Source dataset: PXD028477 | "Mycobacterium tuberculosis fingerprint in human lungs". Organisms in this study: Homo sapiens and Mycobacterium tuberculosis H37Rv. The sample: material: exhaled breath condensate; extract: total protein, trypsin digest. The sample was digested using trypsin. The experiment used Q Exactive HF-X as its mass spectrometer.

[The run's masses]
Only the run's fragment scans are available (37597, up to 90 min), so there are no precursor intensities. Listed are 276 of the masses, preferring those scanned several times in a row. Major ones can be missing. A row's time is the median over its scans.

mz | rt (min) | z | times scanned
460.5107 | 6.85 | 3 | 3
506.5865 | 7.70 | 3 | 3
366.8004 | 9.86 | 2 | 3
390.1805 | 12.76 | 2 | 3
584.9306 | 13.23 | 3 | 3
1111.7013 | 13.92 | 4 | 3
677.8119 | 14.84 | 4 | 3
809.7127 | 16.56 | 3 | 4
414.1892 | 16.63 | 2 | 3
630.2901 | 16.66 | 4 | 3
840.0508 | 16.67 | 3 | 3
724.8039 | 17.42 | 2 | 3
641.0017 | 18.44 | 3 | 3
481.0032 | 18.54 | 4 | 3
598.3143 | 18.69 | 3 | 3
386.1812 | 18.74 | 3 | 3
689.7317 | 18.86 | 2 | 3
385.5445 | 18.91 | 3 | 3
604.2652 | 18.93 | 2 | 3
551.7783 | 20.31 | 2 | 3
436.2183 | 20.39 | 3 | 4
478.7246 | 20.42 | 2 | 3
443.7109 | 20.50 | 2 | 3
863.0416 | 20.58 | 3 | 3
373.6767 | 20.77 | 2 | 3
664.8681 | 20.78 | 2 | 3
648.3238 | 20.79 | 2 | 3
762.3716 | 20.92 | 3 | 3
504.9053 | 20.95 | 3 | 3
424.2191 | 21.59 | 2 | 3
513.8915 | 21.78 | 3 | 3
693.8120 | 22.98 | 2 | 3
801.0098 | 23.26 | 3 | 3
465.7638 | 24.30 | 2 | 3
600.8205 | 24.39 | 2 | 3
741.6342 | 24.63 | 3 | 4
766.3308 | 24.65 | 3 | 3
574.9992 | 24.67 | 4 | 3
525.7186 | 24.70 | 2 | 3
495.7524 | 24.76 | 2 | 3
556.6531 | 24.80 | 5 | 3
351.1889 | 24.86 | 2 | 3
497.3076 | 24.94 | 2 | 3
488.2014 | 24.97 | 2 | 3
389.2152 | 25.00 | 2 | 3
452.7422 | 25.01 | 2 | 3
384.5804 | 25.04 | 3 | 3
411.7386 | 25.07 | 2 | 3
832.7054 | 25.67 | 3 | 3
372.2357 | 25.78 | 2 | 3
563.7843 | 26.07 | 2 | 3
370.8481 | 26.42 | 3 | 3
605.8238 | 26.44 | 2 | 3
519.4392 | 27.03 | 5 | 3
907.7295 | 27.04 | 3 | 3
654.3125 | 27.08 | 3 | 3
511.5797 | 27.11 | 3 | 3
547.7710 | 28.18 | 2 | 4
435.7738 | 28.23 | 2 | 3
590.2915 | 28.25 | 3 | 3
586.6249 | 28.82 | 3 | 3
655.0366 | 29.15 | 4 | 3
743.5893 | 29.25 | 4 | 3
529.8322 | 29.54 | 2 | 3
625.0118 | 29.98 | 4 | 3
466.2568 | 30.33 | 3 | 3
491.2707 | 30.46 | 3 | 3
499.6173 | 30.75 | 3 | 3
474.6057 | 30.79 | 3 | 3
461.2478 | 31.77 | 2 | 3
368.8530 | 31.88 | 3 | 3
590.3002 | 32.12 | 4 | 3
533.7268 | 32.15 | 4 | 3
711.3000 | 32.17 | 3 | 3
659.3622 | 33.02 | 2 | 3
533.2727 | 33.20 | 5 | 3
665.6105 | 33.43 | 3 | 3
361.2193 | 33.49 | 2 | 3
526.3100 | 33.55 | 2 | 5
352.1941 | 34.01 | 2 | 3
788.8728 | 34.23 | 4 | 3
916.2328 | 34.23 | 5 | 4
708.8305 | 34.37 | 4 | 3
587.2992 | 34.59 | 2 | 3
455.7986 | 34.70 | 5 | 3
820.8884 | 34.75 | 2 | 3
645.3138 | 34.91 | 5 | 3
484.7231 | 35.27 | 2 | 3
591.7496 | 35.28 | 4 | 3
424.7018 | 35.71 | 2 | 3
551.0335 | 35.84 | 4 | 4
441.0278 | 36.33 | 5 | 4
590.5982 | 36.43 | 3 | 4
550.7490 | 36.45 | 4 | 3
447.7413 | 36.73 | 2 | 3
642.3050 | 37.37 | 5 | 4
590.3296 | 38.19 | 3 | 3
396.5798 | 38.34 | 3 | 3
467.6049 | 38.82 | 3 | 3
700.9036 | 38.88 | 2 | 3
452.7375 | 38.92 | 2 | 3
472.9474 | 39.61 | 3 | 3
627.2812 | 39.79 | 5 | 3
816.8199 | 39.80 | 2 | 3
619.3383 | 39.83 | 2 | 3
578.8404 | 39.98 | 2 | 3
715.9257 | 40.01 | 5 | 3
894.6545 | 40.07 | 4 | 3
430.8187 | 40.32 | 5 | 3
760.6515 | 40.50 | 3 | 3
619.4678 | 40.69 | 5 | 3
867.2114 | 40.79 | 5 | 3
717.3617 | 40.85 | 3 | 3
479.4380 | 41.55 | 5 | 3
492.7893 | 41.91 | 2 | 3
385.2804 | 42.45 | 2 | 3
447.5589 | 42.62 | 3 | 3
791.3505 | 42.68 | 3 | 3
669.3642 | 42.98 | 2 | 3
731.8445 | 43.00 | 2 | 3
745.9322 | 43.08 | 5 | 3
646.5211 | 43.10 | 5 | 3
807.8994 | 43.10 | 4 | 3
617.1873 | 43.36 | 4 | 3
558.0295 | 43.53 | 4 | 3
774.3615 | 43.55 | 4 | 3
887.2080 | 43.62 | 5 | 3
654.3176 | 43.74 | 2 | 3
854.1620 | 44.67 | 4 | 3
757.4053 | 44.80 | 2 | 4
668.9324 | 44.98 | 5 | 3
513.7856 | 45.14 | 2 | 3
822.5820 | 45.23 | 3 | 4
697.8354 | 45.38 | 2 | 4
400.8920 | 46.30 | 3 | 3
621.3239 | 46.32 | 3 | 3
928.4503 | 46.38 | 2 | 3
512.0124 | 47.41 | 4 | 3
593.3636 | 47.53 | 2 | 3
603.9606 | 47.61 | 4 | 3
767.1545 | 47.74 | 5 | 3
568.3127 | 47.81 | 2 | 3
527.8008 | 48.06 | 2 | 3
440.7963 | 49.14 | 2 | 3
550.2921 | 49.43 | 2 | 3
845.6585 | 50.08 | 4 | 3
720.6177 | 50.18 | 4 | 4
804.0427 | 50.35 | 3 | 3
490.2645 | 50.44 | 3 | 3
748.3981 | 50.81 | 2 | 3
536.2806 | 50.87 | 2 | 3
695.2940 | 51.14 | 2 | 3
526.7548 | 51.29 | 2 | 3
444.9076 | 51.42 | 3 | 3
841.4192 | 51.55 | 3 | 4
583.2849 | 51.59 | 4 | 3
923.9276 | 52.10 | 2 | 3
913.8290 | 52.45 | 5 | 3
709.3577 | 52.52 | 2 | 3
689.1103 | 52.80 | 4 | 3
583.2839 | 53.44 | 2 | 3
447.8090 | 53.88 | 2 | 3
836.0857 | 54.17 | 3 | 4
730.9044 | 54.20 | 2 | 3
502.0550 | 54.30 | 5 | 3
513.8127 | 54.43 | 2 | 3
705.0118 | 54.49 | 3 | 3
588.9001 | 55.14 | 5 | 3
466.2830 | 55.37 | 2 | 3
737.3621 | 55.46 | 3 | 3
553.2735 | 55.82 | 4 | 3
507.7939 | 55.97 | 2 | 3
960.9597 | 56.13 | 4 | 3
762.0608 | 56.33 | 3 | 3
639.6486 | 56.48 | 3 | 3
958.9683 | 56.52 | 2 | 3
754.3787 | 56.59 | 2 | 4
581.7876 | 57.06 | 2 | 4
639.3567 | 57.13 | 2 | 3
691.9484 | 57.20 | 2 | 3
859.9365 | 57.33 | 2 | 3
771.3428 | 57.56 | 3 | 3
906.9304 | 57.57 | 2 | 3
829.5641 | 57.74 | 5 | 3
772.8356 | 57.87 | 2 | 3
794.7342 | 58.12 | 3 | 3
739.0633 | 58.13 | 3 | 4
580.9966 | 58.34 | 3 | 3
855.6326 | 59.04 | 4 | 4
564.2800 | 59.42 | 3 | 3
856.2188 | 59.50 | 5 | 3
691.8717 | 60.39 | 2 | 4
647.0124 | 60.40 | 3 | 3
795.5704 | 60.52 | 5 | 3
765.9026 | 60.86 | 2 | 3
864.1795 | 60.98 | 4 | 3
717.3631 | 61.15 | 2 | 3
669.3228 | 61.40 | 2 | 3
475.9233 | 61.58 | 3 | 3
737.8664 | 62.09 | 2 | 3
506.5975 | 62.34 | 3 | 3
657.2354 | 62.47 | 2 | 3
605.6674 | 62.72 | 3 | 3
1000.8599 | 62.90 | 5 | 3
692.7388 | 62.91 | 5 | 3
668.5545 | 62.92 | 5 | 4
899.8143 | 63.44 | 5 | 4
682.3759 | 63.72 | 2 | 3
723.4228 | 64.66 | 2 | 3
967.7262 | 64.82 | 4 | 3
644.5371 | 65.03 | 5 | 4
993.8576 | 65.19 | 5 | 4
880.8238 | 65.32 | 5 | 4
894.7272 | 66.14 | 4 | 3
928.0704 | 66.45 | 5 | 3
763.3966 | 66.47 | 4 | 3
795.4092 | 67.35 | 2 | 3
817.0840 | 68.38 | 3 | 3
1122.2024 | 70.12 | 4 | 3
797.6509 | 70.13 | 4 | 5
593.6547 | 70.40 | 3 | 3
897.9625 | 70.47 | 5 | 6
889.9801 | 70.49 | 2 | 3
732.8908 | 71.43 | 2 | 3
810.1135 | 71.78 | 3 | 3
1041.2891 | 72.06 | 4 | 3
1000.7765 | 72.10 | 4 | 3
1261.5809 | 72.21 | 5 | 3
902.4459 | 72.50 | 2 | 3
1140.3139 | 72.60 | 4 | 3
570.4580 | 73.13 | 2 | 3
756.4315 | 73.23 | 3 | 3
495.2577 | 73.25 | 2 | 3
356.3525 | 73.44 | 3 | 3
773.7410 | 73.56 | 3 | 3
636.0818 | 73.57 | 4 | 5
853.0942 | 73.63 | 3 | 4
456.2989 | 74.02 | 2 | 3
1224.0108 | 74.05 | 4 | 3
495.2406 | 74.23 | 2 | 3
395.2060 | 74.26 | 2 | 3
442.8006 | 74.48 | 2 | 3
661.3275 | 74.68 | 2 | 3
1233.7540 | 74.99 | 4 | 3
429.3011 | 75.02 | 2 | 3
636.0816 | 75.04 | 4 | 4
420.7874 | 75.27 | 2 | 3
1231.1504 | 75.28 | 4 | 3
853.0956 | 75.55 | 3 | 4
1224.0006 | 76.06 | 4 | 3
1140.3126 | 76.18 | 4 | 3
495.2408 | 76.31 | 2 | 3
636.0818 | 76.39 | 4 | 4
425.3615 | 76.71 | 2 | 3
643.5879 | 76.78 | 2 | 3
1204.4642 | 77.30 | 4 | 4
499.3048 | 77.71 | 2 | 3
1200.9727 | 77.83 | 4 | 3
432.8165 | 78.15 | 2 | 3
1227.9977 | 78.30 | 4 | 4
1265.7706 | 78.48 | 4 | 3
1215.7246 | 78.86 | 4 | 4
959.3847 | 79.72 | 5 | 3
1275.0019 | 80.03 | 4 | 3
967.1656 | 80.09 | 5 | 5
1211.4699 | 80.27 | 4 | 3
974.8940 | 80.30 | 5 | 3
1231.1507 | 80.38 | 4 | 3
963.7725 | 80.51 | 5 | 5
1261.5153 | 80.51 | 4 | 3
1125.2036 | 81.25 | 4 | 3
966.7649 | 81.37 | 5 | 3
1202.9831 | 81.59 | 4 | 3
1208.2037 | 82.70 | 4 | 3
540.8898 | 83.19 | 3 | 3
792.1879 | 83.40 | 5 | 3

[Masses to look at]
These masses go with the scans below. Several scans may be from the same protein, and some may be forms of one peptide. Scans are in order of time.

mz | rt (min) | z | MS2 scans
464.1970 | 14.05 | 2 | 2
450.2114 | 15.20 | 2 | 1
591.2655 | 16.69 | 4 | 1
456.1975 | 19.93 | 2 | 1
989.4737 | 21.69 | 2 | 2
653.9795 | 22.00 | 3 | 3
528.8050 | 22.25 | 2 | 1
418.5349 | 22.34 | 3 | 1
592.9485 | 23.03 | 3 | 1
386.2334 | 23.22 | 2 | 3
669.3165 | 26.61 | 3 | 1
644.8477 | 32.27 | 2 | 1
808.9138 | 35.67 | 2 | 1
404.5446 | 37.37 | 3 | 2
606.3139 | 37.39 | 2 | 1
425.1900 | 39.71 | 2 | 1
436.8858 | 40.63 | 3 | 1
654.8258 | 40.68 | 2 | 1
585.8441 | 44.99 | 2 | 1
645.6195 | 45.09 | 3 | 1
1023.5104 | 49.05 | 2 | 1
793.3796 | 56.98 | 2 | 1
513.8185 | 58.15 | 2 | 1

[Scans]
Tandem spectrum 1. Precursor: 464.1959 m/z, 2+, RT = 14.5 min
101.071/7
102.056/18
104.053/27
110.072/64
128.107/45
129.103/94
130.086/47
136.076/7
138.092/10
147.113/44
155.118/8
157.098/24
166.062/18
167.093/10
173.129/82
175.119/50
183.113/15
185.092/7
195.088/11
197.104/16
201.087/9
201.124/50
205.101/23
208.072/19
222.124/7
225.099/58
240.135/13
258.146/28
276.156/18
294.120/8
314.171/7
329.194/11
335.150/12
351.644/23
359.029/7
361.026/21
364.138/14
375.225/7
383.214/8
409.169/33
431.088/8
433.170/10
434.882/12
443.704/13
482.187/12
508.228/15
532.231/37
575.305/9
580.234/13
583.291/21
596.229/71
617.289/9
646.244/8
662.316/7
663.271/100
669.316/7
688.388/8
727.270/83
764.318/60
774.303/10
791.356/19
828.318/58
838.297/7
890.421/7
Fragment annotation: y5-CH4SO = 663.271 | y5 = 727.270 | a2 = 173.129 | y4 = 596.229 | y6-CH4SO = 764.318 | y6 = 828.318 | b2 = 201.124 | y1 = 175.119 | y4-CH4SO = 532.231 | imm(M) = 104.053 | b2-H2O = 183.113 | y5²⁺ = 364.138 | y3 = 482.187 | y2 = 335.150
Putative peptide: VTMNM[Oxidation]C[Carbamidomethyl]R (0.95)

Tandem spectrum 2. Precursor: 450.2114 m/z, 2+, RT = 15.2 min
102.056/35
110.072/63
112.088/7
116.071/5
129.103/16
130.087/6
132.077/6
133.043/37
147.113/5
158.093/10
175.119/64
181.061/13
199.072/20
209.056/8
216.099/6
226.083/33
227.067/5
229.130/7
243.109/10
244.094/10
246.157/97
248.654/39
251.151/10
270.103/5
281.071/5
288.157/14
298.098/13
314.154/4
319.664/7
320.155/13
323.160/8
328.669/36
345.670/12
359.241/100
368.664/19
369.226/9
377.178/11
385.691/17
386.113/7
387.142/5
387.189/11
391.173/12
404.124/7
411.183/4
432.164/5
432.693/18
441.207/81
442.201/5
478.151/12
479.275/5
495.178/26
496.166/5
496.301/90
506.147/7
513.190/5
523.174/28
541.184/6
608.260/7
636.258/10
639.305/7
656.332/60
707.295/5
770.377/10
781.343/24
Fragment annotation: y3 = 359.241 | y2 = 246.157 | y4 = 496.301 | precursor-H2O²⁺ = 441.207 | y1 = 175.119 | imm(H) = 110.072 | y5 = 656.332 | y4²⁺ = 248.654 | imm(C(cam)) = 133.043 | y5²⁺ = 328.669 | a1 = 102.056 | b2-H2O = 226.083 | b4-H2O = 523.174 | y6²⁺ = 385.691 | internal C[Carbamidomethyl]H = 298.098 | y5-NH3²⁺ = 320.155 | y6-NH3²⁺ = 377.178 | b2 = 244.094 | y1-NH3 = 158.093 | internal HL = 251.151 | b5-H2O = 636.258 | y6 = 770.377 | b3-H2O = 386.113 | imm(R-NH3) = 112.088 | y5-NH3 = 639.305 | y2-NH3 = 229.130 | b3 = 404.124 | a2 = 216.099 | b4 = 541.184 | b6-H2O = 707.295 | a4 = 513.190 | b2-NH3 = 227.067 | y4-NH3 = 479.275 | internal C[Carbamidomethyl]H-CO = 270.103 | internal C[Carbamidomethyl]HL = 411.183
Putative peptide: ENC[Carbamidomethyl]HLAR (0.99)

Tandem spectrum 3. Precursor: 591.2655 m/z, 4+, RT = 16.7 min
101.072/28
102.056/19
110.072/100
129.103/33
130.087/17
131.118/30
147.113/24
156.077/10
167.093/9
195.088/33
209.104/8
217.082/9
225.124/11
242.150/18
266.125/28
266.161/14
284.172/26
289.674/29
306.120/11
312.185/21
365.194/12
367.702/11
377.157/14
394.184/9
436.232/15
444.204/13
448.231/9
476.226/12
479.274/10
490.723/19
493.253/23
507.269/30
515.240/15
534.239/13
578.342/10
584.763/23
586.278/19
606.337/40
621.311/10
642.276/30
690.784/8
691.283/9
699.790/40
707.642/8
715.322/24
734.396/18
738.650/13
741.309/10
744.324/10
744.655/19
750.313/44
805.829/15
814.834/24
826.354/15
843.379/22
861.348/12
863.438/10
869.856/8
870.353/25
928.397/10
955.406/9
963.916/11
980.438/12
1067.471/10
Fragment annotation: imm(H) = 110.072 | y13²⁺ = 750.313 | y12²⁺ = 699.790 | b6 = 606.337 | internal GH = 195.088 | y1-H2O = 129.103 | b5 = 507.269 | y11²⁺ = 642.276 | imm(Q) = 101.072 | internal HQ = 266.125 | y2 = 284.172 | y15-NH3²⁺ = 870.353 | y14²⁺ = 814.834 | y1 = 147.113 | y6 = 715.322 | y10²⁺ = 584.763 | y7 = 843.379 | y5 = 586.278 | imm(E) = 102.056 | y8²⁺ = 490.723 | b2 = 242.150 | b7 = 734.396 | y1-NH3 = 130.087 | y7-NH3 = 826.354 | y14-H2O²⁺ = 805.829 | b4 = 436.232 | y4 = 515.240 | y2-H2O = 266.161 | y3 = 444.204 | y9²⁺ = 534.239 | internal GHAV = 365.194 | y8 = 980.438 | y17²⁺ = 963.916 | b7²⁺ = 367.702 | b2-NH3 = 225.124 | a6 = 578.342 | y16²⁺ = 928.397 | y9 = 1067.471 | b8 = 863.438 | a5 = 479.274 | y13-H2O²⁺ = 741.309 | y17-NH3²⁺ = 955.406 | internal QGHA = 394.184 | y12-NH3²⁺ = 691.283 | internal GH-CO = 167.093 | internal TD = 217.082 | y12-H2O²⁺ = 690.784 | y15-H2O²⁺ = 869.856 | y19³⁺ = 707.642 | internal HA = 209.104
Putative peptide: LQGHAVQETDDTSHQEAAC[Carbamidomethyl]HK (0.99)

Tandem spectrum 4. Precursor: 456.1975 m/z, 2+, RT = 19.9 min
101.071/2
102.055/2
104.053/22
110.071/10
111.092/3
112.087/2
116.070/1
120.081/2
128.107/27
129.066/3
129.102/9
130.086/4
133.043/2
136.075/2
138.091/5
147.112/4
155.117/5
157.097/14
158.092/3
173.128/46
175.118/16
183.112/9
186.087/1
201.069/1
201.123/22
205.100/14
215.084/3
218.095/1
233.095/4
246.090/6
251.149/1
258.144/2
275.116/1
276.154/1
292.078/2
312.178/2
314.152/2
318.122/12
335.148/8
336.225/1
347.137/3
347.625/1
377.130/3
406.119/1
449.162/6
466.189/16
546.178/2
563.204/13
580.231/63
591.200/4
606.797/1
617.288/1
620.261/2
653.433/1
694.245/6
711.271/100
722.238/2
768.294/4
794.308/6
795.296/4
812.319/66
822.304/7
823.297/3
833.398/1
Against scan 1, the neutral mass is about 16.00 Da lighter. Shared peaks include scan 1's b2, y1 and y2. Moved by the same mass: that scan's y3 to 466.189, y4 to 580.231, y5 to 711.271, y6 to 812.319.
Fragment annotation: y5 = 711.271 | y6 = 812.319 | y4 = 580.231 | a2 = 173.128 | imm(M) = 104.053 | b2 = 201.123 | y1 = 175.118 | y3 = 466.189 | internal TM-CO = 205.100 | y4-NH3 = 563.204 | y2-NH3 = 318.122 | b2-H2O = 183.112 | y2 = 335.148 | y3-NH3 = 449.162 | internal MN = 246.090 | y5-NH3 = 694.245 | y6-H2O = 794.308 | y6-NH3 = 795.296 | internal TM = 233.095 | y1-NH3 = 158.092 | internal TMN = 347.137 | internal MNM = 377.130 | internal TM-H2O = 215.084 | imm(C(cam)) = 133.043 | internal MC[Carbamidomethyl] = 292.078 | imm(R-NH3) = 112.087 | b3-H2O = 314.152 | y5-NH3²⁺ = 347.625 | internal NMC[Carbamidomethyl] = 406.119 | internal MN-CO = 218.095
Putative peptide: VTMNMC[Carbamidomethyl]R (0.99)

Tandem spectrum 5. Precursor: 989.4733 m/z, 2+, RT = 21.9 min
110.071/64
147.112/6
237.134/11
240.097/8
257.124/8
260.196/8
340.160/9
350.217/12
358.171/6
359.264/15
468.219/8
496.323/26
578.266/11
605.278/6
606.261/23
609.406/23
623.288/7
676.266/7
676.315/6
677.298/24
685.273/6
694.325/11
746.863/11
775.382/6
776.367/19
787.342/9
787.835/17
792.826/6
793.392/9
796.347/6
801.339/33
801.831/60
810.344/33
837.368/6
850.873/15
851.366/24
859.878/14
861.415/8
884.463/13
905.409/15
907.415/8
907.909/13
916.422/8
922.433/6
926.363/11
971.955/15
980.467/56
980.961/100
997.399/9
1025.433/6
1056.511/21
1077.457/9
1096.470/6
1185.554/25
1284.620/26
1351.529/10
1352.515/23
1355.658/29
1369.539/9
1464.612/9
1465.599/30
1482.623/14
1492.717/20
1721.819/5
Fragment annotation: precursor-NH3²⁺ = 980.961 | imm(H) = 110.071 | b14-NH3²⁺ = 801.831 | precursor-H2O²⁺ = 980.467 | b14-H2O²⁺ = 801.339 | b14²⁺ = 810.344 | b13-NH3 = 1465.599 | y12 = 1355.658 | y11 = 1284.620 | y4 = 496.323 | y10 = 1185.554 | b6-NH3 = 677.298 | b15-NH3²⁺ = 851.366 | b5-NH3 = 606.261 | b12-NH3 = 1352.515 | y5 = 609.406 | y9 = 1056.511 | y13 = 1492.717 | b7-NH3 = 776.367 | b15-H2O²⁺ = 850.873 | b8-NH3 = 905.409 | y3 = 359.264 | b13 = 1482.623 | b15²⁺ = 859.878 | b16-NH3²⁺ = 907.909 | y7 = 884.463 | internal IHV = 350.217 | b6 = 694.325 | y13²⁺ = 746.863 | internal HV = 237.134 | b12-H2O = 1351.529 | b13-H2O = 1464.612 | b10-NH3 = 1077.457 | b7 = 793.392 | b12 = 1369.539 | b3-H2O = 340.160 | y15²⁺ = 861.415 | b16²⁺ = 916.422 | b4-H2O = 468.219 | b2-NH3 = 240.097 | y2 = 260.196 | b2 = 257.124 | b16-H2O²⁺ = 907.415 | b5 = 623.288 | b12-H2O²⁺ = 676.266 | b8 = 922.433 | b5-H2O = 605.278 | b6-H2O = 676.315 | y1 = 147.112 | b3 = 358.171 | b12²⁺ = 685.273 | b7-H2O = 775.382 | y15 = 1721.819
Putative peptide: QQTQHAVEGDC[Carbamidomethyl]DIHVLK (0.99)

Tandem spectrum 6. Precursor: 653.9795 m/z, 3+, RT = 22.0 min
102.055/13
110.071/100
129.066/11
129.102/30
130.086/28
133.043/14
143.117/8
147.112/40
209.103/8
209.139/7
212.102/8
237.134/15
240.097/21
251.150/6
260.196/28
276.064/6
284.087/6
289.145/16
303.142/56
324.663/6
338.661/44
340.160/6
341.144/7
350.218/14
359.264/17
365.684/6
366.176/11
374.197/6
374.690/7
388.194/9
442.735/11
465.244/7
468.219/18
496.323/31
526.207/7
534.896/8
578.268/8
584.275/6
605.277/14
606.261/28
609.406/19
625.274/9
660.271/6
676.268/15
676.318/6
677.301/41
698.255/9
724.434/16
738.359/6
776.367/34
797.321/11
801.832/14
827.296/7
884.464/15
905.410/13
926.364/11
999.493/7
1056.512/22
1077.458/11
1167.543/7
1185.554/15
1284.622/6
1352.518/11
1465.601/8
Relative to scan 5, this peptide measures about 18.02 Da lighter. The peaks in common include that scan's y1, y2, y3, y4, y5, y7 and y9. Shifted by that mass, divided by the ion's charge: scan 5's b12²⁺ to 676.268, y10 to 1167.543.
Fragment annotation: imm(H) = 110.071 | b5-H2O²⁺ = 303.142 | b6-H2O²⁺ = 338.661 | b6-NH3 = 677.301 | y1 = 147.112 | b7-NH3 = 776.367 | y4 = 496.323 | y1-H2O = 129.102 | b5-NH3 = 606.261 | y1-NH3 = 130.086 | y2 = 260.196 | y9 = 1056.512 | b2-NH3 = 240.097 | y5 = 609.406 | b4-H2O = 468.219 | y3 = 359.264 | y6 = 724.434 | y7 = 884.464 | b12²⁺ = 676.268 | internal HV = 237.134 | imm(C(cam)) = 133.043 | internal IHV = 350.218 | b5-H2O = 605.277 | internal DIH = 366.176 | y7²⁺ = 442.735 | b7-H2O²⁺ = 388.194 | internal HA = 209.103 | internal HV-CO = 209.139 | b3-NH3 = 341.144 | y10 = 1167.543 | internal DIHV = 465.244 | internal C[Carbamidomethyl]DIH = 526.207 | y8 = 999.493 | b3-H2O = 340.160 | y10²⁺ = 584.275 | internal DC[Carbamidomethyl] = 276.064 | b6-H2O = 676.318 | internal E[Dehydrated]GD = 284.087 | internal IH = 251.150
Putative peptide: QQTQHAVE[Dehydrated]GDC[Carbamidomethyl]DIHVLK (0.70); QQT[Dehydrated]QHAVEGDC[Carbamidomethyl]DIHVLK (0.05); another sequence or form (0.25)
The doubt is over which residue is modified.

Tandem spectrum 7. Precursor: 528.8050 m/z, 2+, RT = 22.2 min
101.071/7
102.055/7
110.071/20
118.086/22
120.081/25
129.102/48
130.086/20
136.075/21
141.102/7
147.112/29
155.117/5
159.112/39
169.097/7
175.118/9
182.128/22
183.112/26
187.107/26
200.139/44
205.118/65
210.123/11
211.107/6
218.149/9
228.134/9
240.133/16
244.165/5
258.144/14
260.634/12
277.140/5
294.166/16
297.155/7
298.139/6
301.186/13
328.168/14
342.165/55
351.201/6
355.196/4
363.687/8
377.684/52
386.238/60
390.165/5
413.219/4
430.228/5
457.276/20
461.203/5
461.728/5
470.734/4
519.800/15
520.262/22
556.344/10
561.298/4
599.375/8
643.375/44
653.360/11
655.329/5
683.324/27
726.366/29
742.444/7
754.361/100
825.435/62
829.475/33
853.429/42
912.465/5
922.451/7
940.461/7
Fragment annotation: y4 = 386.238 | y1-H2O = 129.102 | y7 = 643.375 | a2 = 200.139 | y9 = 829.475 | y1 = 147.112 | y1-NH3 = 130.086 | y5 = 457.276 | internal APA = 240.133 | precursor-H2O²⁺ = 519.800 | internal SVA = 258.144 | b2-H2O = 210.123 | b7-H2O = 653.360 | y6 = 556.344 | y2 = 218.149 | b2 = 228.134 | a1 = 101.071 | y8 = 742.444 | b3-H2O = 297.155 | b3-NH3 = 298.139 | b2-NH3 = 211.107 | internal SVAP = 355.196
Putative peptide: QVSVSVAPAAK (0.99)

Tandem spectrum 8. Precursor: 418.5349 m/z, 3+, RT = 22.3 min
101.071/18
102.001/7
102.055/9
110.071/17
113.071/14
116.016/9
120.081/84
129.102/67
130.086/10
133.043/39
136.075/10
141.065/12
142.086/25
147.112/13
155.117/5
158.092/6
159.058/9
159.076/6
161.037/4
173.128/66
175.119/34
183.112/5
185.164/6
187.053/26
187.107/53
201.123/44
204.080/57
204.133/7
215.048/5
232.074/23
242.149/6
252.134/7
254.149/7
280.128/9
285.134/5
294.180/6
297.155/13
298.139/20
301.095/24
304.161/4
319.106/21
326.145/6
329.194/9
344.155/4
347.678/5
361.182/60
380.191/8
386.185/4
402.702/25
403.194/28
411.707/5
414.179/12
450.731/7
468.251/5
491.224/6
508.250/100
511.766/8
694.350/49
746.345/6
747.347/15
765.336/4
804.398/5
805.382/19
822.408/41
Fragment annotation: y4 = 508.250 | imm(F) = 120.081 | internal SL-CO = 173.128 | y3 = 361.182 | a2 = 204.080 | y5 = 694.350 | internal SL = 201.123 | y6 = 822.408 | a1 = 133.043 | y1 = 175.119 | y6-NH3²⁺ = 403.194 | y6-H2O²⁺ = 402.702 | b3-H2O = 301.095 | b2 = 232.074 | b3 = 319.106 | y6-NH3 = 805.382 | imm(Q) = 101.071 | internal AS-H2O = 141.065 | b4-H2O = 414.179 | imm(E) = 102.055 | y8²⁺ = 511.766 | y4-NH3 = 491.224 | b6 = 746.345 | y1-NH3 = 158.092 | internal AS = 159.076 | internal LQ = 242.149 | y7²⁺ = 468.251 | y6²⁺ = 411.707 | y5²⁺ = 347.678 | internal SL-H2O = 183.112 | y6-H2O = 804.398 | y3-NH3 = 344.155 | y2 = 304.161
Putative peptide: C[Carbamidomethyl]ASLQK[Carboxymethyl]FGER (0.35); C[Carbamidomethyl]ASIQK[Carboxymethyl]FGER (0.35); another sequence or form (0.30)
Leucine and isoleucine cannot be told apart here.
Protein: Albumin (ALB, P02768), if the peptide is right

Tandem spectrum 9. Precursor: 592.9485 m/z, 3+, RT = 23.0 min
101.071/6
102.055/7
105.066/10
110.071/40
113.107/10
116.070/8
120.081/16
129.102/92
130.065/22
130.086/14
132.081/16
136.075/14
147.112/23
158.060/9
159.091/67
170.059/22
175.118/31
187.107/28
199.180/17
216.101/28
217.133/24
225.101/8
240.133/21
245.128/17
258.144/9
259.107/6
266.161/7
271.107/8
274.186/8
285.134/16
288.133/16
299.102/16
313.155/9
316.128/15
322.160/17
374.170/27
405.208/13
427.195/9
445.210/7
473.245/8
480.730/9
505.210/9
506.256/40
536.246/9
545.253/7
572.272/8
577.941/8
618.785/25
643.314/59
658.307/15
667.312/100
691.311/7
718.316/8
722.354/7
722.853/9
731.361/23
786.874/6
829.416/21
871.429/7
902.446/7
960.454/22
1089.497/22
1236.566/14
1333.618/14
Fragment annotation: y10²⁺ = 667.312 | imm(W) = 159.091 | y5 = 643.314 | y4 = 506.256 | imm(H) = 110.071 | y1 = 175.118 | internal PFE = 374.170 | y9²⁺ = 618.785 | internal PF-CO = 217.133 | y11²⁺ = 731.361 | y8 = 1089.497 | y7 = 960.454 | y6 = 829.416 | internal EK-H2O = 240.133 | internal PF = 245.128 | y5²⁺ = 322.160 | imm(F) = 120.081 | a2 = 288.133 | y10-H2O²⁺ = 658.307 | b2 = 316.128 | y9 = 1236.566 | y10 = 1333.618 | y3 = 405.208 | y5-H2O²⁺ = 313.155 | internal EK = 258.144 | internal PFEM = 505.210 | b3-NH3 = 427.195 | y11-NH3²⁺ = 722.853 | y8-H2O²⁺ = 536.246 | y7²⁺ = 480.730 | y8²⁺ = 545.253 | imm(E) = 102.055 | y11-H2O²⁺ = 722.354 | internal PFEMK[Carboxymethyl] = 691.311 | y10³⁺ = 445.210 | y12-H2O²⁺ = 786.874
Putative peptide: WEKPFEMK[Carboxymethyl]HTTER (0.75); another sequence or form (0.25)

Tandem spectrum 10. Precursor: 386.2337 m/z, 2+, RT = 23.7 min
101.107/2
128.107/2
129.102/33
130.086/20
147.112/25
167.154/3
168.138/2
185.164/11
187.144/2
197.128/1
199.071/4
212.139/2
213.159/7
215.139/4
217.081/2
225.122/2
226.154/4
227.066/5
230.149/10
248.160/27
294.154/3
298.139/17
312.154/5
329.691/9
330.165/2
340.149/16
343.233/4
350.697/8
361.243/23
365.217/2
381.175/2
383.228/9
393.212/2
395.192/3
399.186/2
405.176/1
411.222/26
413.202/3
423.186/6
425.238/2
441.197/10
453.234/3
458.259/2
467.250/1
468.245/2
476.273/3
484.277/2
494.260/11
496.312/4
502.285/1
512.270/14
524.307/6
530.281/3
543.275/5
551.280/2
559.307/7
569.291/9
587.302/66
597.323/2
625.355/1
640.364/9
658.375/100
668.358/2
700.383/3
Fragment annotation: y6 = 658.375 | y1-H2O = 129.102 | y2 = 248.160 | b4 = 411.222 | y1 = 147.112 | y3 = 361.243 | y1-NH3 = 130.086 | internal VTD[Dehydrated] = 298.139 | a2 = 185.164 | y2-H2O = 230.149 | a4 = 383.228 | y6²⁺ = 329.691 | y6-H2O = 640.364 | b2 = 213.159 | y5 = 559.307 | b5 = 524.307 | internal TD[Dehydrated]L = 312.154 | internal TD[Dehydrated] = 199.071 | y3-H2O = 343.233 | a5 = 496.312 | internal LT = 215.139 | internal TD[Dehydrated]LT = 413.202 | imm(K) = 101.107 | b4-H2O = 393.212 | y4 = 458.259 | internal LT-CO = 187.144 | internal LT-H2O = 197.128 | b6 = 625.355
Putative peptide: LVTD[Dehydrated]LTK (0.45); LVT[Dehydrated]DLTK (0.40)
The doubt is over which residue is modified.
Protein: Albumin (ALB, P02768)

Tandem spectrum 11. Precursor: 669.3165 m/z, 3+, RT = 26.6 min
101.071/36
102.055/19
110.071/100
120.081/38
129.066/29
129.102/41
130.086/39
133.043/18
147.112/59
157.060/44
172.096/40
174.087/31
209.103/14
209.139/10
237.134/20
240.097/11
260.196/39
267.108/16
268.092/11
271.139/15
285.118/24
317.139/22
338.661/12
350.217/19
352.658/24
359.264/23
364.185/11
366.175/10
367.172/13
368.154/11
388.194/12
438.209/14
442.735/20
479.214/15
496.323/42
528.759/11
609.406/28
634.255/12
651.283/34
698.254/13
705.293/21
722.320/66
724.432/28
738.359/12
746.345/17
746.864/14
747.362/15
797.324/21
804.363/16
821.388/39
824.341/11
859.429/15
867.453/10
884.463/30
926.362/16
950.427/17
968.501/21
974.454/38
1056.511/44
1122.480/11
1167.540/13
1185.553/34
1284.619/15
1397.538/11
Compared with scan 5, this peptide measures about 28.00 Da heavier. Recurring here: scan 5's y3, y4, y5, y7, y9, y10, y11 and y13²⁺. Shifted by that mass: that scan's b2 to 285.118, b5 to 651.283, b6 to 722.320, b7 to 821.388, b8 to 950.427.
Fragment annotation: imm(H) = 110.071 | b6 = 722.320 | y1 = 147.112 | y9 = 1056.511 | b1 = 157.060 | y4 = 496.323 | y1-H2O = 129.102 | y1-NH3 = 130.086 | y2 = 260.196 | b7 = 821.388 | imm(Q) = 101.071 | y10 = 1185.553 | b5 = 651.283 | y7 = 884.463 | a1 = 129.066 | y5 = 609.406 | y6 = 724.432 | b2 = 285.118 | b6-H2O²⁺ = 352.658 | y3 = 359.264 | b5-H2O²⁺ = 317.139 | b6-NH3 = 705.293 | internal HV = 237.134 | y7²⁺ = 442.735 | imm(E) = 102.055 | internal IHV = 350.217 | imm(C(cam)) = 133.043 | b8 = 950.427 | b2-H2O = 267.108 | b7-NH3 = 804.363 | y13²⁺ isotope = 747.362 | y11 = 1284.619 | y13²⁺ = 746.864 | internal HA = 209.103 | internal TQHA = 438.209 | y10-H2O = 1167.540 | internal TQH = 367.172 | b5-NH3 = 634.255 | y9²⁺ = 528.759 | b2-NH3 = 268.092 | b10 = 1122.480 | b12 = 1397.538 | b14²⁺ = 824.341 | b3-H2O = 368.154 | internal HV-CO = 209.139 | internal DIH = 366.175
Putative peptide: [Formyl]-QQTQHAVEGDC[Carbamidomethyl]DIHVLK (0.85); another sequence or form (0.15)

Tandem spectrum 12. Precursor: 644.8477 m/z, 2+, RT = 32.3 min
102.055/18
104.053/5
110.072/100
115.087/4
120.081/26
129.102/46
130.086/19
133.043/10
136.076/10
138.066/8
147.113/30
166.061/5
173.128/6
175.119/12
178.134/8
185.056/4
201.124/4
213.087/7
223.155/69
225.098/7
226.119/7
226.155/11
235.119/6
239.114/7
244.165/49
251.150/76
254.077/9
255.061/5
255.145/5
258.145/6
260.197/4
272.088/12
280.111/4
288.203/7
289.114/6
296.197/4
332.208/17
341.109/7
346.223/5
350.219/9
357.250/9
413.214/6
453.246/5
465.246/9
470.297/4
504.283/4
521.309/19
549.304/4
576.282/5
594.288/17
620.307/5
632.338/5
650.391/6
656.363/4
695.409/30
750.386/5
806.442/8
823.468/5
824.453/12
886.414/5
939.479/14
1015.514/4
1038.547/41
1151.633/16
Fragment annotation: imm(H) = 110.072 | b2 = 251.150 | a2 = 223.155 | y1-H2O = 129.102 | y9 = 1038.547 | y1 = 147.113 | y6 = 695.409 | y1-NH3 = 130.086 | imm(E) = 102.055 | b5 = 594.288 | b3-H2O = 332.208 | y10 = 1151.633 | y8 = 939.479 | y7 = 824.453 | b3 = 350.219 | b4 = 465.246 | y7-H2O = 806.442 | internal PQ = 226.119 | b5-H2O = 576.282 | internal PQN[Ammonia-loss]LI = 549.304 | y4 = 470.297 | y2 = 260.197
Putative peptide: HLVDEPQN[Ammonia-loss]LIK (0.65); HLVDEPQ[Ammonia-loss]NLIK (0.05); another sequence or form (0.30)
The doubt is over which residue is modified.

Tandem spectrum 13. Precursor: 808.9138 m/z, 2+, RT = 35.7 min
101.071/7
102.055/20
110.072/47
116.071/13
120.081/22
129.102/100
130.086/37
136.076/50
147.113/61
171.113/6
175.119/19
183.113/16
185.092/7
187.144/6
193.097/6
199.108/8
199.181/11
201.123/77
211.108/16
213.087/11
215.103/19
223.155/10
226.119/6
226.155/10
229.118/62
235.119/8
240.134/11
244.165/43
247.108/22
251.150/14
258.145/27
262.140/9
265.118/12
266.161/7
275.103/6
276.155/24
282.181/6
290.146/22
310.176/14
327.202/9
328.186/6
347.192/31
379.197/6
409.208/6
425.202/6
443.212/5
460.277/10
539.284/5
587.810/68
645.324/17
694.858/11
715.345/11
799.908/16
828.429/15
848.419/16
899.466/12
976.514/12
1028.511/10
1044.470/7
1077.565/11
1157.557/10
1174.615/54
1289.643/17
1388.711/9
Fragment annotation: y1-H2O = 129.102 | a2 = 201.123 | y10²⁺ = 587.810 | b2 = 229.118 | y1 = 147.113 | y10 = 1174.615 | y1-NH3 = 130.086 | y3 = 347.192 | y2-H2O = 258.145 | y2 = 276.155 | a1 = 102.055 | internal VD = 215.103 | y11²⁺ = 645.324 | y11 = 1289.643 | y7 = 848.419 | precursor-H2O²⁺ = 799.908 | b2-H2O = 211.108 | b3-H2O = 310.176 | y8 = 976.514 | internal DP = 213.087 | y12²⁺ = 694.858 | internal PTKC[Carbamidomethyl]N[Deamidated]L = 715.345 | y9 = 1077.565 | y4 = 460.277 | b10 = 1157.557 | internal PTK = 327.202 | y12 = 1388.711 | internal PT = 199.108 | internal DP-CO = 185.092 | b9 = 1044.470 | internal PT-CO = 171.113 | b4-H2O = 425.202 | b3 = 328.186 | b4 = 443.212 | y9²⁺ = 539.284
Putative peptide: EVVDPTKC[Carbamidomethyl]N[Deamidated]LLAEK (0.99)

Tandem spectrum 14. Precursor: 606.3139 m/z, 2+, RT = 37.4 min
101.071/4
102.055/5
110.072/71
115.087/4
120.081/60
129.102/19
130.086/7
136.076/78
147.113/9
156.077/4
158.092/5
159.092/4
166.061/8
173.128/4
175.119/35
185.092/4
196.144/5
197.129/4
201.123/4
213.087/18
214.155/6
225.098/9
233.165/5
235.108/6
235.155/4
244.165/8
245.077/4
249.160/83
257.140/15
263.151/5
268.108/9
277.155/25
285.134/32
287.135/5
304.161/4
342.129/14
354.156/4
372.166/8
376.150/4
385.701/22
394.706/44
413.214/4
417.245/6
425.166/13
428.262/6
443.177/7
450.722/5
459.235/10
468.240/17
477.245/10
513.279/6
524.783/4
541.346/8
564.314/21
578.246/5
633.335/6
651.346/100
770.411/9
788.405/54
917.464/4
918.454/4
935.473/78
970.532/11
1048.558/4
Fragment annotation: y5 = 651.346 | a2 = 249.160 | imm(Y) = 136.076 | y7 = 935.473 | imm(H) = 110.072 | imm(F) = 120.081 | y6 = 788.405 | y6²⁺ = 394.706 | y1 = 175.119 | internal FH = 285.134 | b2 = 277.155 | y6-H2O²⁺ = 385.701 | y4 = 564.314 | y7²⁺ = 468.240 | internal FH-CO = 257.140 | y7-H2O²⁺ = 459.235 | internal HS = 225.098 | internal FHS = 372.166 | internal SF = 235.108 | y5-H2O = 633.335 | y3 = 417.245 | imm(E) = 102.055 | y1-NH3 = 158.092 | y2-NH3 = 287.135 | y8 = 1048.558 | y8²⁺ = 524.783 | y2 = 304.161 | internal FHS-H2O = 354.156 | y7-NH3 = 918.454 | y7-H2O = 917.464
Putative peptide: YIFHSFIER (0.99)

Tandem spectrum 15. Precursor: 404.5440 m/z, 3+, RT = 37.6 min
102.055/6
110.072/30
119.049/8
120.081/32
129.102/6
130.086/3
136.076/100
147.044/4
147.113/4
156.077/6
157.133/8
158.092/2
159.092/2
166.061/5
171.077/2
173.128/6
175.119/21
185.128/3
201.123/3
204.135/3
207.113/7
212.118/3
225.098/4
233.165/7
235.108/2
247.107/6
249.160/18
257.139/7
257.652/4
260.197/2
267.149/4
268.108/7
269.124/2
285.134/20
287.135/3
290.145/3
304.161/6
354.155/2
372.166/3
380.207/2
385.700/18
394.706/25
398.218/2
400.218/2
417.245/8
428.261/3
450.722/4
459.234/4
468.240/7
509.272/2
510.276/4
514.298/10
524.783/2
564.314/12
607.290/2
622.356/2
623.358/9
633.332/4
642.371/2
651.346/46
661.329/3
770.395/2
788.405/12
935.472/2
The same neutral mass as scan 14, in a different charge state and at about the same time. Shared peaks include that scan's y3, y4, y5, y6, y6²⁺, y7, y7²⁺ and y8²⁺.
Fragment annotation: imm(Y) = 136.076 | y5 = 651.346 | imm(F) = 120.081 | imm(H) = 110.072 | y6²⁺ = 394.706 | y1 = 175.119 | internal FH = 285.134 | a2 = 249.160 | y6-H2O²⁺ = 385.700 | y6 = 788.405 | y4 = 564.314 | y3 = 417.245 | internal FH-CO = 257.139 | internal SF-CO = 207.113 | y7²⁺ = 468.240 | y2 = 304.161 | imm(E) = 102.055 | internal HS = 225.098 | y7-H2O²⁺ = 459.234 | y5-H2O = 633.332 | internal FHS = 372.166 | y2-NH3 = 287.135 | internal SF = 235.108 | y1-NH3 = 158.092 | y8²⁺ = 524.783 | internal FHS-H2O = 354.155 | y3-NH3 = 400.218 | internal IFH = 398.218 | y7 = 935.472 | y6-H2O = 770.395
Putative peptide: YIFHSFIER (0.99)

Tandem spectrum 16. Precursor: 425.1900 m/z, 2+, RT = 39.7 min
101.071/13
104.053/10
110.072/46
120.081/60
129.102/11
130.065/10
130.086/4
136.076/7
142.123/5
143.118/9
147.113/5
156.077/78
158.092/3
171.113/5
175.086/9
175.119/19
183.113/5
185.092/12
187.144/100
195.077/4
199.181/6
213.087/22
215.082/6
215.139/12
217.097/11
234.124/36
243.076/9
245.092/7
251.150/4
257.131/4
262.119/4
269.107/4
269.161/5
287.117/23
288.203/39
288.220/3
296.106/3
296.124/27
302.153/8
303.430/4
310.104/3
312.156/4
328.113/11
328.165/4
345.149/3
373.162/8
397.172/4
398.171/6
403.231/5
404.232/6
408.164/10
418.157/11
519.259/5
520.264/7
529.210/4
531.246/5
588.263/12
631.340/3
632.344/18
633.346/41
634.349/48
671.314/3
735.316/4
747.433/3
Fragment annotation: y1 = 156.077 | imm(F) = 120.081 | imm(H) = 110.072 | a2 = 234.124 | y2 = 287.117 | y5 = 588.263 | y3 = 418.157 | imm(M) = 104.053 | internal GLM = 302.153 | b2-NH3 = 245.092 | y4 = 531.246 | b2 = 262.119 | y2-H2O = 269.107
Putative peptide: NFGLMMH (0.98)
Protein: Mammaglobin-B (SCGB2A1, O75556)

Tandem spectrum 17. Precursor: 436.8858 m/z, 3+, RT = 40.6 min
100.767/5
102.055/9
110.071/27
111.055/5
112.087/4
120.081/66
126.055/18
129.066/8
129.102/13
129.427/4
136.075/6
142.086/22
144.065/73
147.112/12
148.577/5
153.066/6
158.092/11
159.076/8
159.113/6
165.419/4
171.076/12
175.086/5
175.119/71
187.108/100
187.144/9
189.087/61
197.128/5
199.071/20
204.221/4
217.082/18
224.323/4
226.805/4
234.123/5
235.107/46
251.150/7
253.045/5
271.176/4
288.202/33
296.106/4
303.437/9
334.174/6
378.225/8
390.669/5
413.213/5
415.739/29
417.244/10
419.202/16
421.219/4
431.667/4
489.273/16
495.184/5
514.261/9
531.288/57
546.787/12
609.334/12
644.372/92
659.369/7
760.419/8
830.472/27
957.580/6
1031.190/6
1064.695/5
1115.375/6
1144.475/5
Fragment annotation: y5 = 644.372 | y1 = 175.119 | imm(F) = 120.081 | a2 = 189.087 | y4 = 531.288 | y2 = 288.202 | y6²⁺ = 415.739 | y6 = 830.472 | b2-H2O = 199.071 | b2 = 217.082 | y7²⁺ = 489.273 | y8²⁺ = 546.787 | y1-NH3 = 158.092 | y3 = 417.244 | imm(E) = 102.055 | y4-NH3 = 514.261 | internal FK[Carboxymethyl] = 334.174 | y2-NH3 = 271.176 | imm(R-NH3) = 112.087
Putative peptide: DTDFK[Carboxymethyl]LNELR (0.75); another sequence or form (0.25)

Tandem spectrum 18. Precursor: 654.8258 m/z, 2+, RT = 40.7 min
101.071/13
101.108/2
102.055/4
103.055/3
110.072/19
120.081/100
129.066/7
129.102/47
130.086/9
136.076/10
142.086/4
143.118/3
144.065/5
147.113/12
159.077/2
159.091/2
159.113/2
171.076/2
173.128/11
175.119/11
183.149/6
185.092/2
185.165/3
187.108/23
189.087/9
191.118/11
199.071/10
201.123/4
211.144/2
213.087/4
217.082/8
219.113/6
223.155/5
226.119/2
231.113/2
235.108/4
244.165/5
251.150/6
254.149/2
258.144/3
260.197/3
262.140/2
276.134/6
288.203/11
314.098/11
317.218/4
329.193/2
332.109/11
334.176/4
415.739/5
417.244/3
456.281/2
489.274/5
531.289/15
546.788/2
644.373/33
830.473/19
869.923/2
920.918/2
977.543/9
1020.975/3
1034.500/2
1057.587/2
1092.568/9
Fragment annotation: imm(F) = 120.081 | y5 = 644.373 | y6 = 830.473 | y4 = 531.289 | b3-H2O = 314.098 | y2 = 288.203 | b3 = 332.109 | y1 = 175.119 | b2-H2O = 199.071 | y7 = 977.543 | a2 = 189.087 | y8 = 1092.568 | b2 = 217.082 | y7²⁺ = 489.274 | y6²⁺ = 415.739 | internal FK[Carboxymethyl] = 334.176 | imm(E) = 102.055 | y3 = 417.244 | y8²⁺ = 546.788
Putative peptide: DTDFK[Carboxymethyl]LNELR (0.75); another sequence or form (0.25)

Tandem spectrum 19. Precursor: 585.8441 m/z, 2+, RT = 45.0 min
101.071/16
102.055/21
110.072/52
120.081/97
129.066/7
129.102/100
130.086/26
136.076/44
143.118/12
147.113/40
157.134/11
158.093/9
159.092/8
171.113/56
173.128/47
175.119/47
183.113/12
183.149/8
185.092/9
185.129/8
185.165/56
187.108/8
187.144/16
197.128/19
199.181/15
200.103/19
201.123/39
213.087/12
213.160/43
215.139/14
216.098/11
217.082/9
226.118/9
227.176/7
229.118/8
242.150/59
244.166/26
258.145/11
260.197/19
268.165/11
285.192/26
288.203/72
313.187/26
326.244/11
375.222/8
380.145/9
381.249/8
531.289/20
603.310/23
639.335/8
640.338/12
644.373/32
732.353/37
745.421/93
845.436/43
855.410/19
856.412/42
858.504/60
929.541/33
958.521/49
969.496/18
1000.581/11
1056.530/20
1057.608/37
Fragment annotation: y6 = 745.421 | y2 = 288.203 | y7 = 858.504 | b3 = 242.150 | b2 = 171.113 | y1 = 175.119 | y10 = 1057.608 | y8 = 929.541 | y5 = 644.373 | b4 = 313.187 | a4 = 285.192 | y4 = 531.289 | internal GAA = 200.103 | imm(Q) = 101.071 | a2 = 143.118 | y9 = 1000.581 | y1-NH3 = 158.093
Putative peptide: LGAALTIQDLR (0.99)
Protein: Putative L-lactate dehydrogenase (lldD, P9WND5, Mycobacterium tuberculosis)

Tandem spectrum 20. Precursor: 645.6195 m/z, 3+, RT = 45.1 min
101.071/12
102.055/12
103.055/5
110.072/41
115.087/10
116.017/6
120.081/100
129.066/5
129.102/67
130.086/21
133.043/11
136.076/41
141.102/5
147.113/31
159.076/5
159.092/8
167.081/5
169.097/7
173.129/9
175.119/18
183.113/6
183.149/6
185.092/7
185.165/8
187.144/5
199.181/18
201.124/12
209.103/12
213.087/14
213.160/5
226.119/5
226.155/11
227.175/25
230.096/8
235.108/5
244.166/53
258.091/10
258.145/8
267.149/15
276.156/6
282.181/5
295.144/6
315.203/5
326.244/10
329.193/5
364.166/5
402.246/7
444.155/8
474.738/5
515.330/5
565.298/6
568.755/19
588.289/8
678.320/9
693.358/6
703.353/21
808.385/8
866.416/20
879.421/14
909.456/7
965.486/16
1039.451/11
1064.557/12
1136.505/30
Fragment annotation: imm(F) = 120.081 | y1-H2O = 129.102 | y2 = 244.166 | y1 = 147.113 | y10 = 1136.505 | y1-NH3 = 130.086 | y10²⁺ = 568.755 | a2 = 267.149 | y8 = 879.421 | imm(Q) = 101.071 | y9 = 1039.451 | imm(C(cam)) = 133.043 | y2-H2O = 226.155 | y7 = 808.385 | internal PC[Carbamidomethyl]AD = 444.155 | y6 = 693.358 | b2 = 295.144 | y5 = 565.298 | b3-H2O = 364.166
Putative peptide: FFSASC[Carbamidomethyl]VPC[Carbamidomethyl]ADQSSFPK (0.99)

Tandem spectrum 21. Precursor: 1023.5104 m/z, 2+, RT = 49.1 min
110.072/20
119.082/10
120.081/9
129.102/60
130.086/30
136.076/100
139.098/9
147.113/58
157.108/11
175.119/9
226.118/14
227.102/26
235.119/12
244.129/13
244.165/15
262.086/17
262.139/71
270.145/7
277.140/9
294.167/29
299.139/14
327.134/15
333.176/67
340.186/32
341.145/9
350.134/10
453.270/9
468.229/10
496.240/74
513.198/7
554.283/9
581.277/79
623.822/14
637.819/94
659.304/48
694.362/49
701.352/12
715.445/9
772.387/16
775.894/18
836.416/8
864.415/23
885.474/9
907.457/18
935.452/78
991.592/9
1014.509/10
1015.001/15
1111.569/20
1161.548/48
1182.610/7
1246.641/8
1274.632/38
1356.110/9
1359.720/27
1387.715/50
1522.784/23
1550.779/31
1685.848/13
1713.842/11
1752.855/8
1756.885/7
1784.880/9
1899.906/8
Fragment annotation: imm(Y) = 136.076 | b10²⁺ = 637.819 | b9²⁺ = 581.277 | b7 = 935.452 | y4 = 496.240 | y2 = 262.139 | y3 = 333.176 | y1-H2O = 129.102 | y1 = 147.113 | b11 = 1387.715 | b11²⁺ = 694.362 | b9 = 1161.548 | y5 = 659.304 | b10 = 1274.632 | internal PEL = 340.186 | b12 = 1550.779 | y1-NH3 = 130.086 | b2 = 294.167 | a11 = 1359.720 | internal PE = 227.102 | a12 = 1522.784 | b6 = 864.415 | y9 = 1111.569 | imm(H) = 110.072 | b12²⁺ = 775.894 | a7 = 907.457 | y6 = 772.387 | precursor-NH3²⁺ = 1015.001 | internal YY = 327.134 | internal YY-CO = 299.139 | y2-H2O = 244.129 | a13 = 1685.848 | b5 = 701.352 | internal HP = 235.119 | b13 = 1713.842 | internal YAN[Deamidated] = 350.134 | y8 = 1014.509 | b4 = 554.283 | b2-NH3 = 277.140 | b14 = 1784.880 | imm(F) = 120.081 | internal PELL = 453.270 | y7 = 885.474 | b15 = 1899.906 | a10 = 1246.641 | a6 = 836.416 | y14 = 1752.855 | a14 = 1756.885 | y10 = 1182.610 | internal YYAN[Deamidated] = 513.198
Putative peptide: RHPYFYAPELLYYAN[Deamidated]K (0.99)

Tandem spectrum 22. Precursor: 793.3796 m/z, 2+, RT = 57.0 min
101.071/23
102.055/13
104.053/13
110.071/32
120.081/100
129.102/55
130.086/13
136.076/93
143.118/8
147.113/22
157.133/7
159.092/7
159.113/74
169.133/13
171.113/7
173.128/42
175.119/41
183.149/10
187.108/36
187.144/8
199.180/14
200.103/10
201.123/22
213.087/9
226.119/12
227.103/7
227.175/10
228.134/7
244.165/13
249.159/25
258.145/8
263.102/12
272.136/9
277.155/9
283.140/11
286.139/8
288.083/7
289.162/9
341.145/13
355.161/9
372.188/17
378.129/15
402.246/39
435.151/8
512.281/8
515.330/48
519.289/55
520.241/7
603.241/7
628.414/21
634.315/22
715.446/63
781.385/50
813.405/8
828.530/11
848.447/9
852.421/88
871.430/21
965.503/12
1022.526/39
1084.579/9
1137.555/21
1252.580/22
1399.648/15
Fragment annotation: imm(F) = 120.081 | y8 = 852.421 | a2 = 159.113 | y5 = 519.289 | y7 = 781.385 | y1 = 175.119 | y10 = 1022.526 | b2 = 187.108 | y12 = 1252.580 | y6 = 634.315 | y11 = 1137.555 | internal FDD = 378.129 | y13 = 1399.648 | y9 = 965.503 | internal DGL = 286.139 | internal FDDG = 435.151 | internal DDG = 288.083 | b6-H2O = 603.241
Putative peptide: SVFDDGLAFDGSSIR (0.99)
Protein: Glutamine synthetase (glnA1, P9WN39, Mycobacterium tuberculosis)

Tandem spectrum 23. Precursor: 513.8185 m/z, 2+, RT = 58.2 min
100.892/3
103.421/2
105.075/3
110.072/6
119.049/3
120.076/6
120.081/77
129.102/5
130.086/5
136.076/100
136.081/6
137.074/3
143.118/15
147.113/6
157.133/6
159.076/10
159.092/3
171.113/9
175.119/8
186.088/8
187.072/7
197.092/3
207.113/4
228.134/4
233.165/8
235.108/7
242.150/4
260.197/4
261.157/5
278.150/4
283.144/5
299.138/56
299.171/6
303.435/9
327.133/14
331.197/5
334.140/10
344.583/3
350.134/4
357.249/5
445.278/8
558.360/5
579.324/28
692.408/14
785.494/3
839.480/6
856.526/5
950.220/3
Fragment annotation: a2 = 143.118 | b2 = 171.113 | y4 = 445.278 | y1 = 147.113 | y1-NH3 = 130.086 | y8 = 856.526 | y1-H2O = 129.102 | y5 = 558.360 | y2 = 260.197 | b3 = 242.150 | y7 = 785.494
Putative peptide: GLANLLANLK (0.90)
Protein: Lipoprotein LprA (lprA, P9WK55, Mycobacterium tuberculosis)

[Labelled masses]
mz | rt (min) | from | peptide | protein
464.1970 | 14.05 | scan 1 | VTMNM[Oxidation]C[Carbamidomethyl]R | -
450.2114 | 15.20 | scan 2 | ENC[Carbamidomethyl]HLAR | -
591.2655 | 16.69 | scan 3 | LQGHAVQETDDTSHQEAAC[Carbamidomethyl]HK | -
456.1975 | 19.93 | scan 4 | VTMNMC[Carbamidomethyl]R | -
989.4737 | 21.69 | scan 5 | QQTQHAVEGDC[Carbamidomethyl]DIHVLK | -
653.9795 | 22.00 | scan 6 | QQTQHAVE[Dehydrated]GDC[Carbamidomethyl]DIHVLK (uncertain) | -
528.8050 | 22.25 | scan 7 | QVSVSVAPAAK | -
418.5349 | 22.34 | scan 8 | C[Carbamidomethyl]ASLQK[Carboxymethyl]FGER (only a guess) | ALB, if the peptide is right
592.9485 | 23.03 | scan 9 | WEKPFEMK[Carboxymethyl]HTTER (uncertain) | -
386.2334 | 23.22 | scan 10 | LVTD[Dehydrated]LTK (site uncertain) | ALB
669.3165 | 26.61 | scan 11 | [Formyl]-QQTQHAVEGDC[Carbamidomethyl]DIHVLK | -
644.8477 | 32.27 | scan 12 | HLVDEPQN[Ammonia-loss]LIK (uncertain) | -
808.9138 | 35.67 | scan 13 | EVVDPTKC[Carbamidomethyl]N[Deamidated]LLAEK | -
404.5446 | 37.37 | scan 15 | YIFHSFIER | -
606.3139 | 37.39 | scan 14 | YIFHSFIER | -
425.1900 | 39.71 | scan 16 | NFGLMMH | SCGB2A1
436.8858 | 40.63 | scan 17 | DTDFK[Carboxymethyl]LNELR (uncertain) | -
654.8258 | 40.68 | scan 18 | DTDFK[Carboxymethyl]LNELR (uncertain) | -
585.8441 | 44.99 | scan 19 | LGAALTIQDLR | lldD
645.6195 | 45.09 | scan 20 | FFSASC[Carbamidomethyl]VPC[Carbamidomethyl]ADQSSFPK | -
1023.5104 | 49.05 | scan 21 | RHPYFYAPELLYYAN[Deamidated]K | -
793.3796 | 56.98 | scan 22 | SVFDDGLAFDGSSIR | glnA1
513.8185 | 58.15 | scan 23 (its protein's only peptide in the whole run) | GLANLLANLK | lprA (rests on one peptide)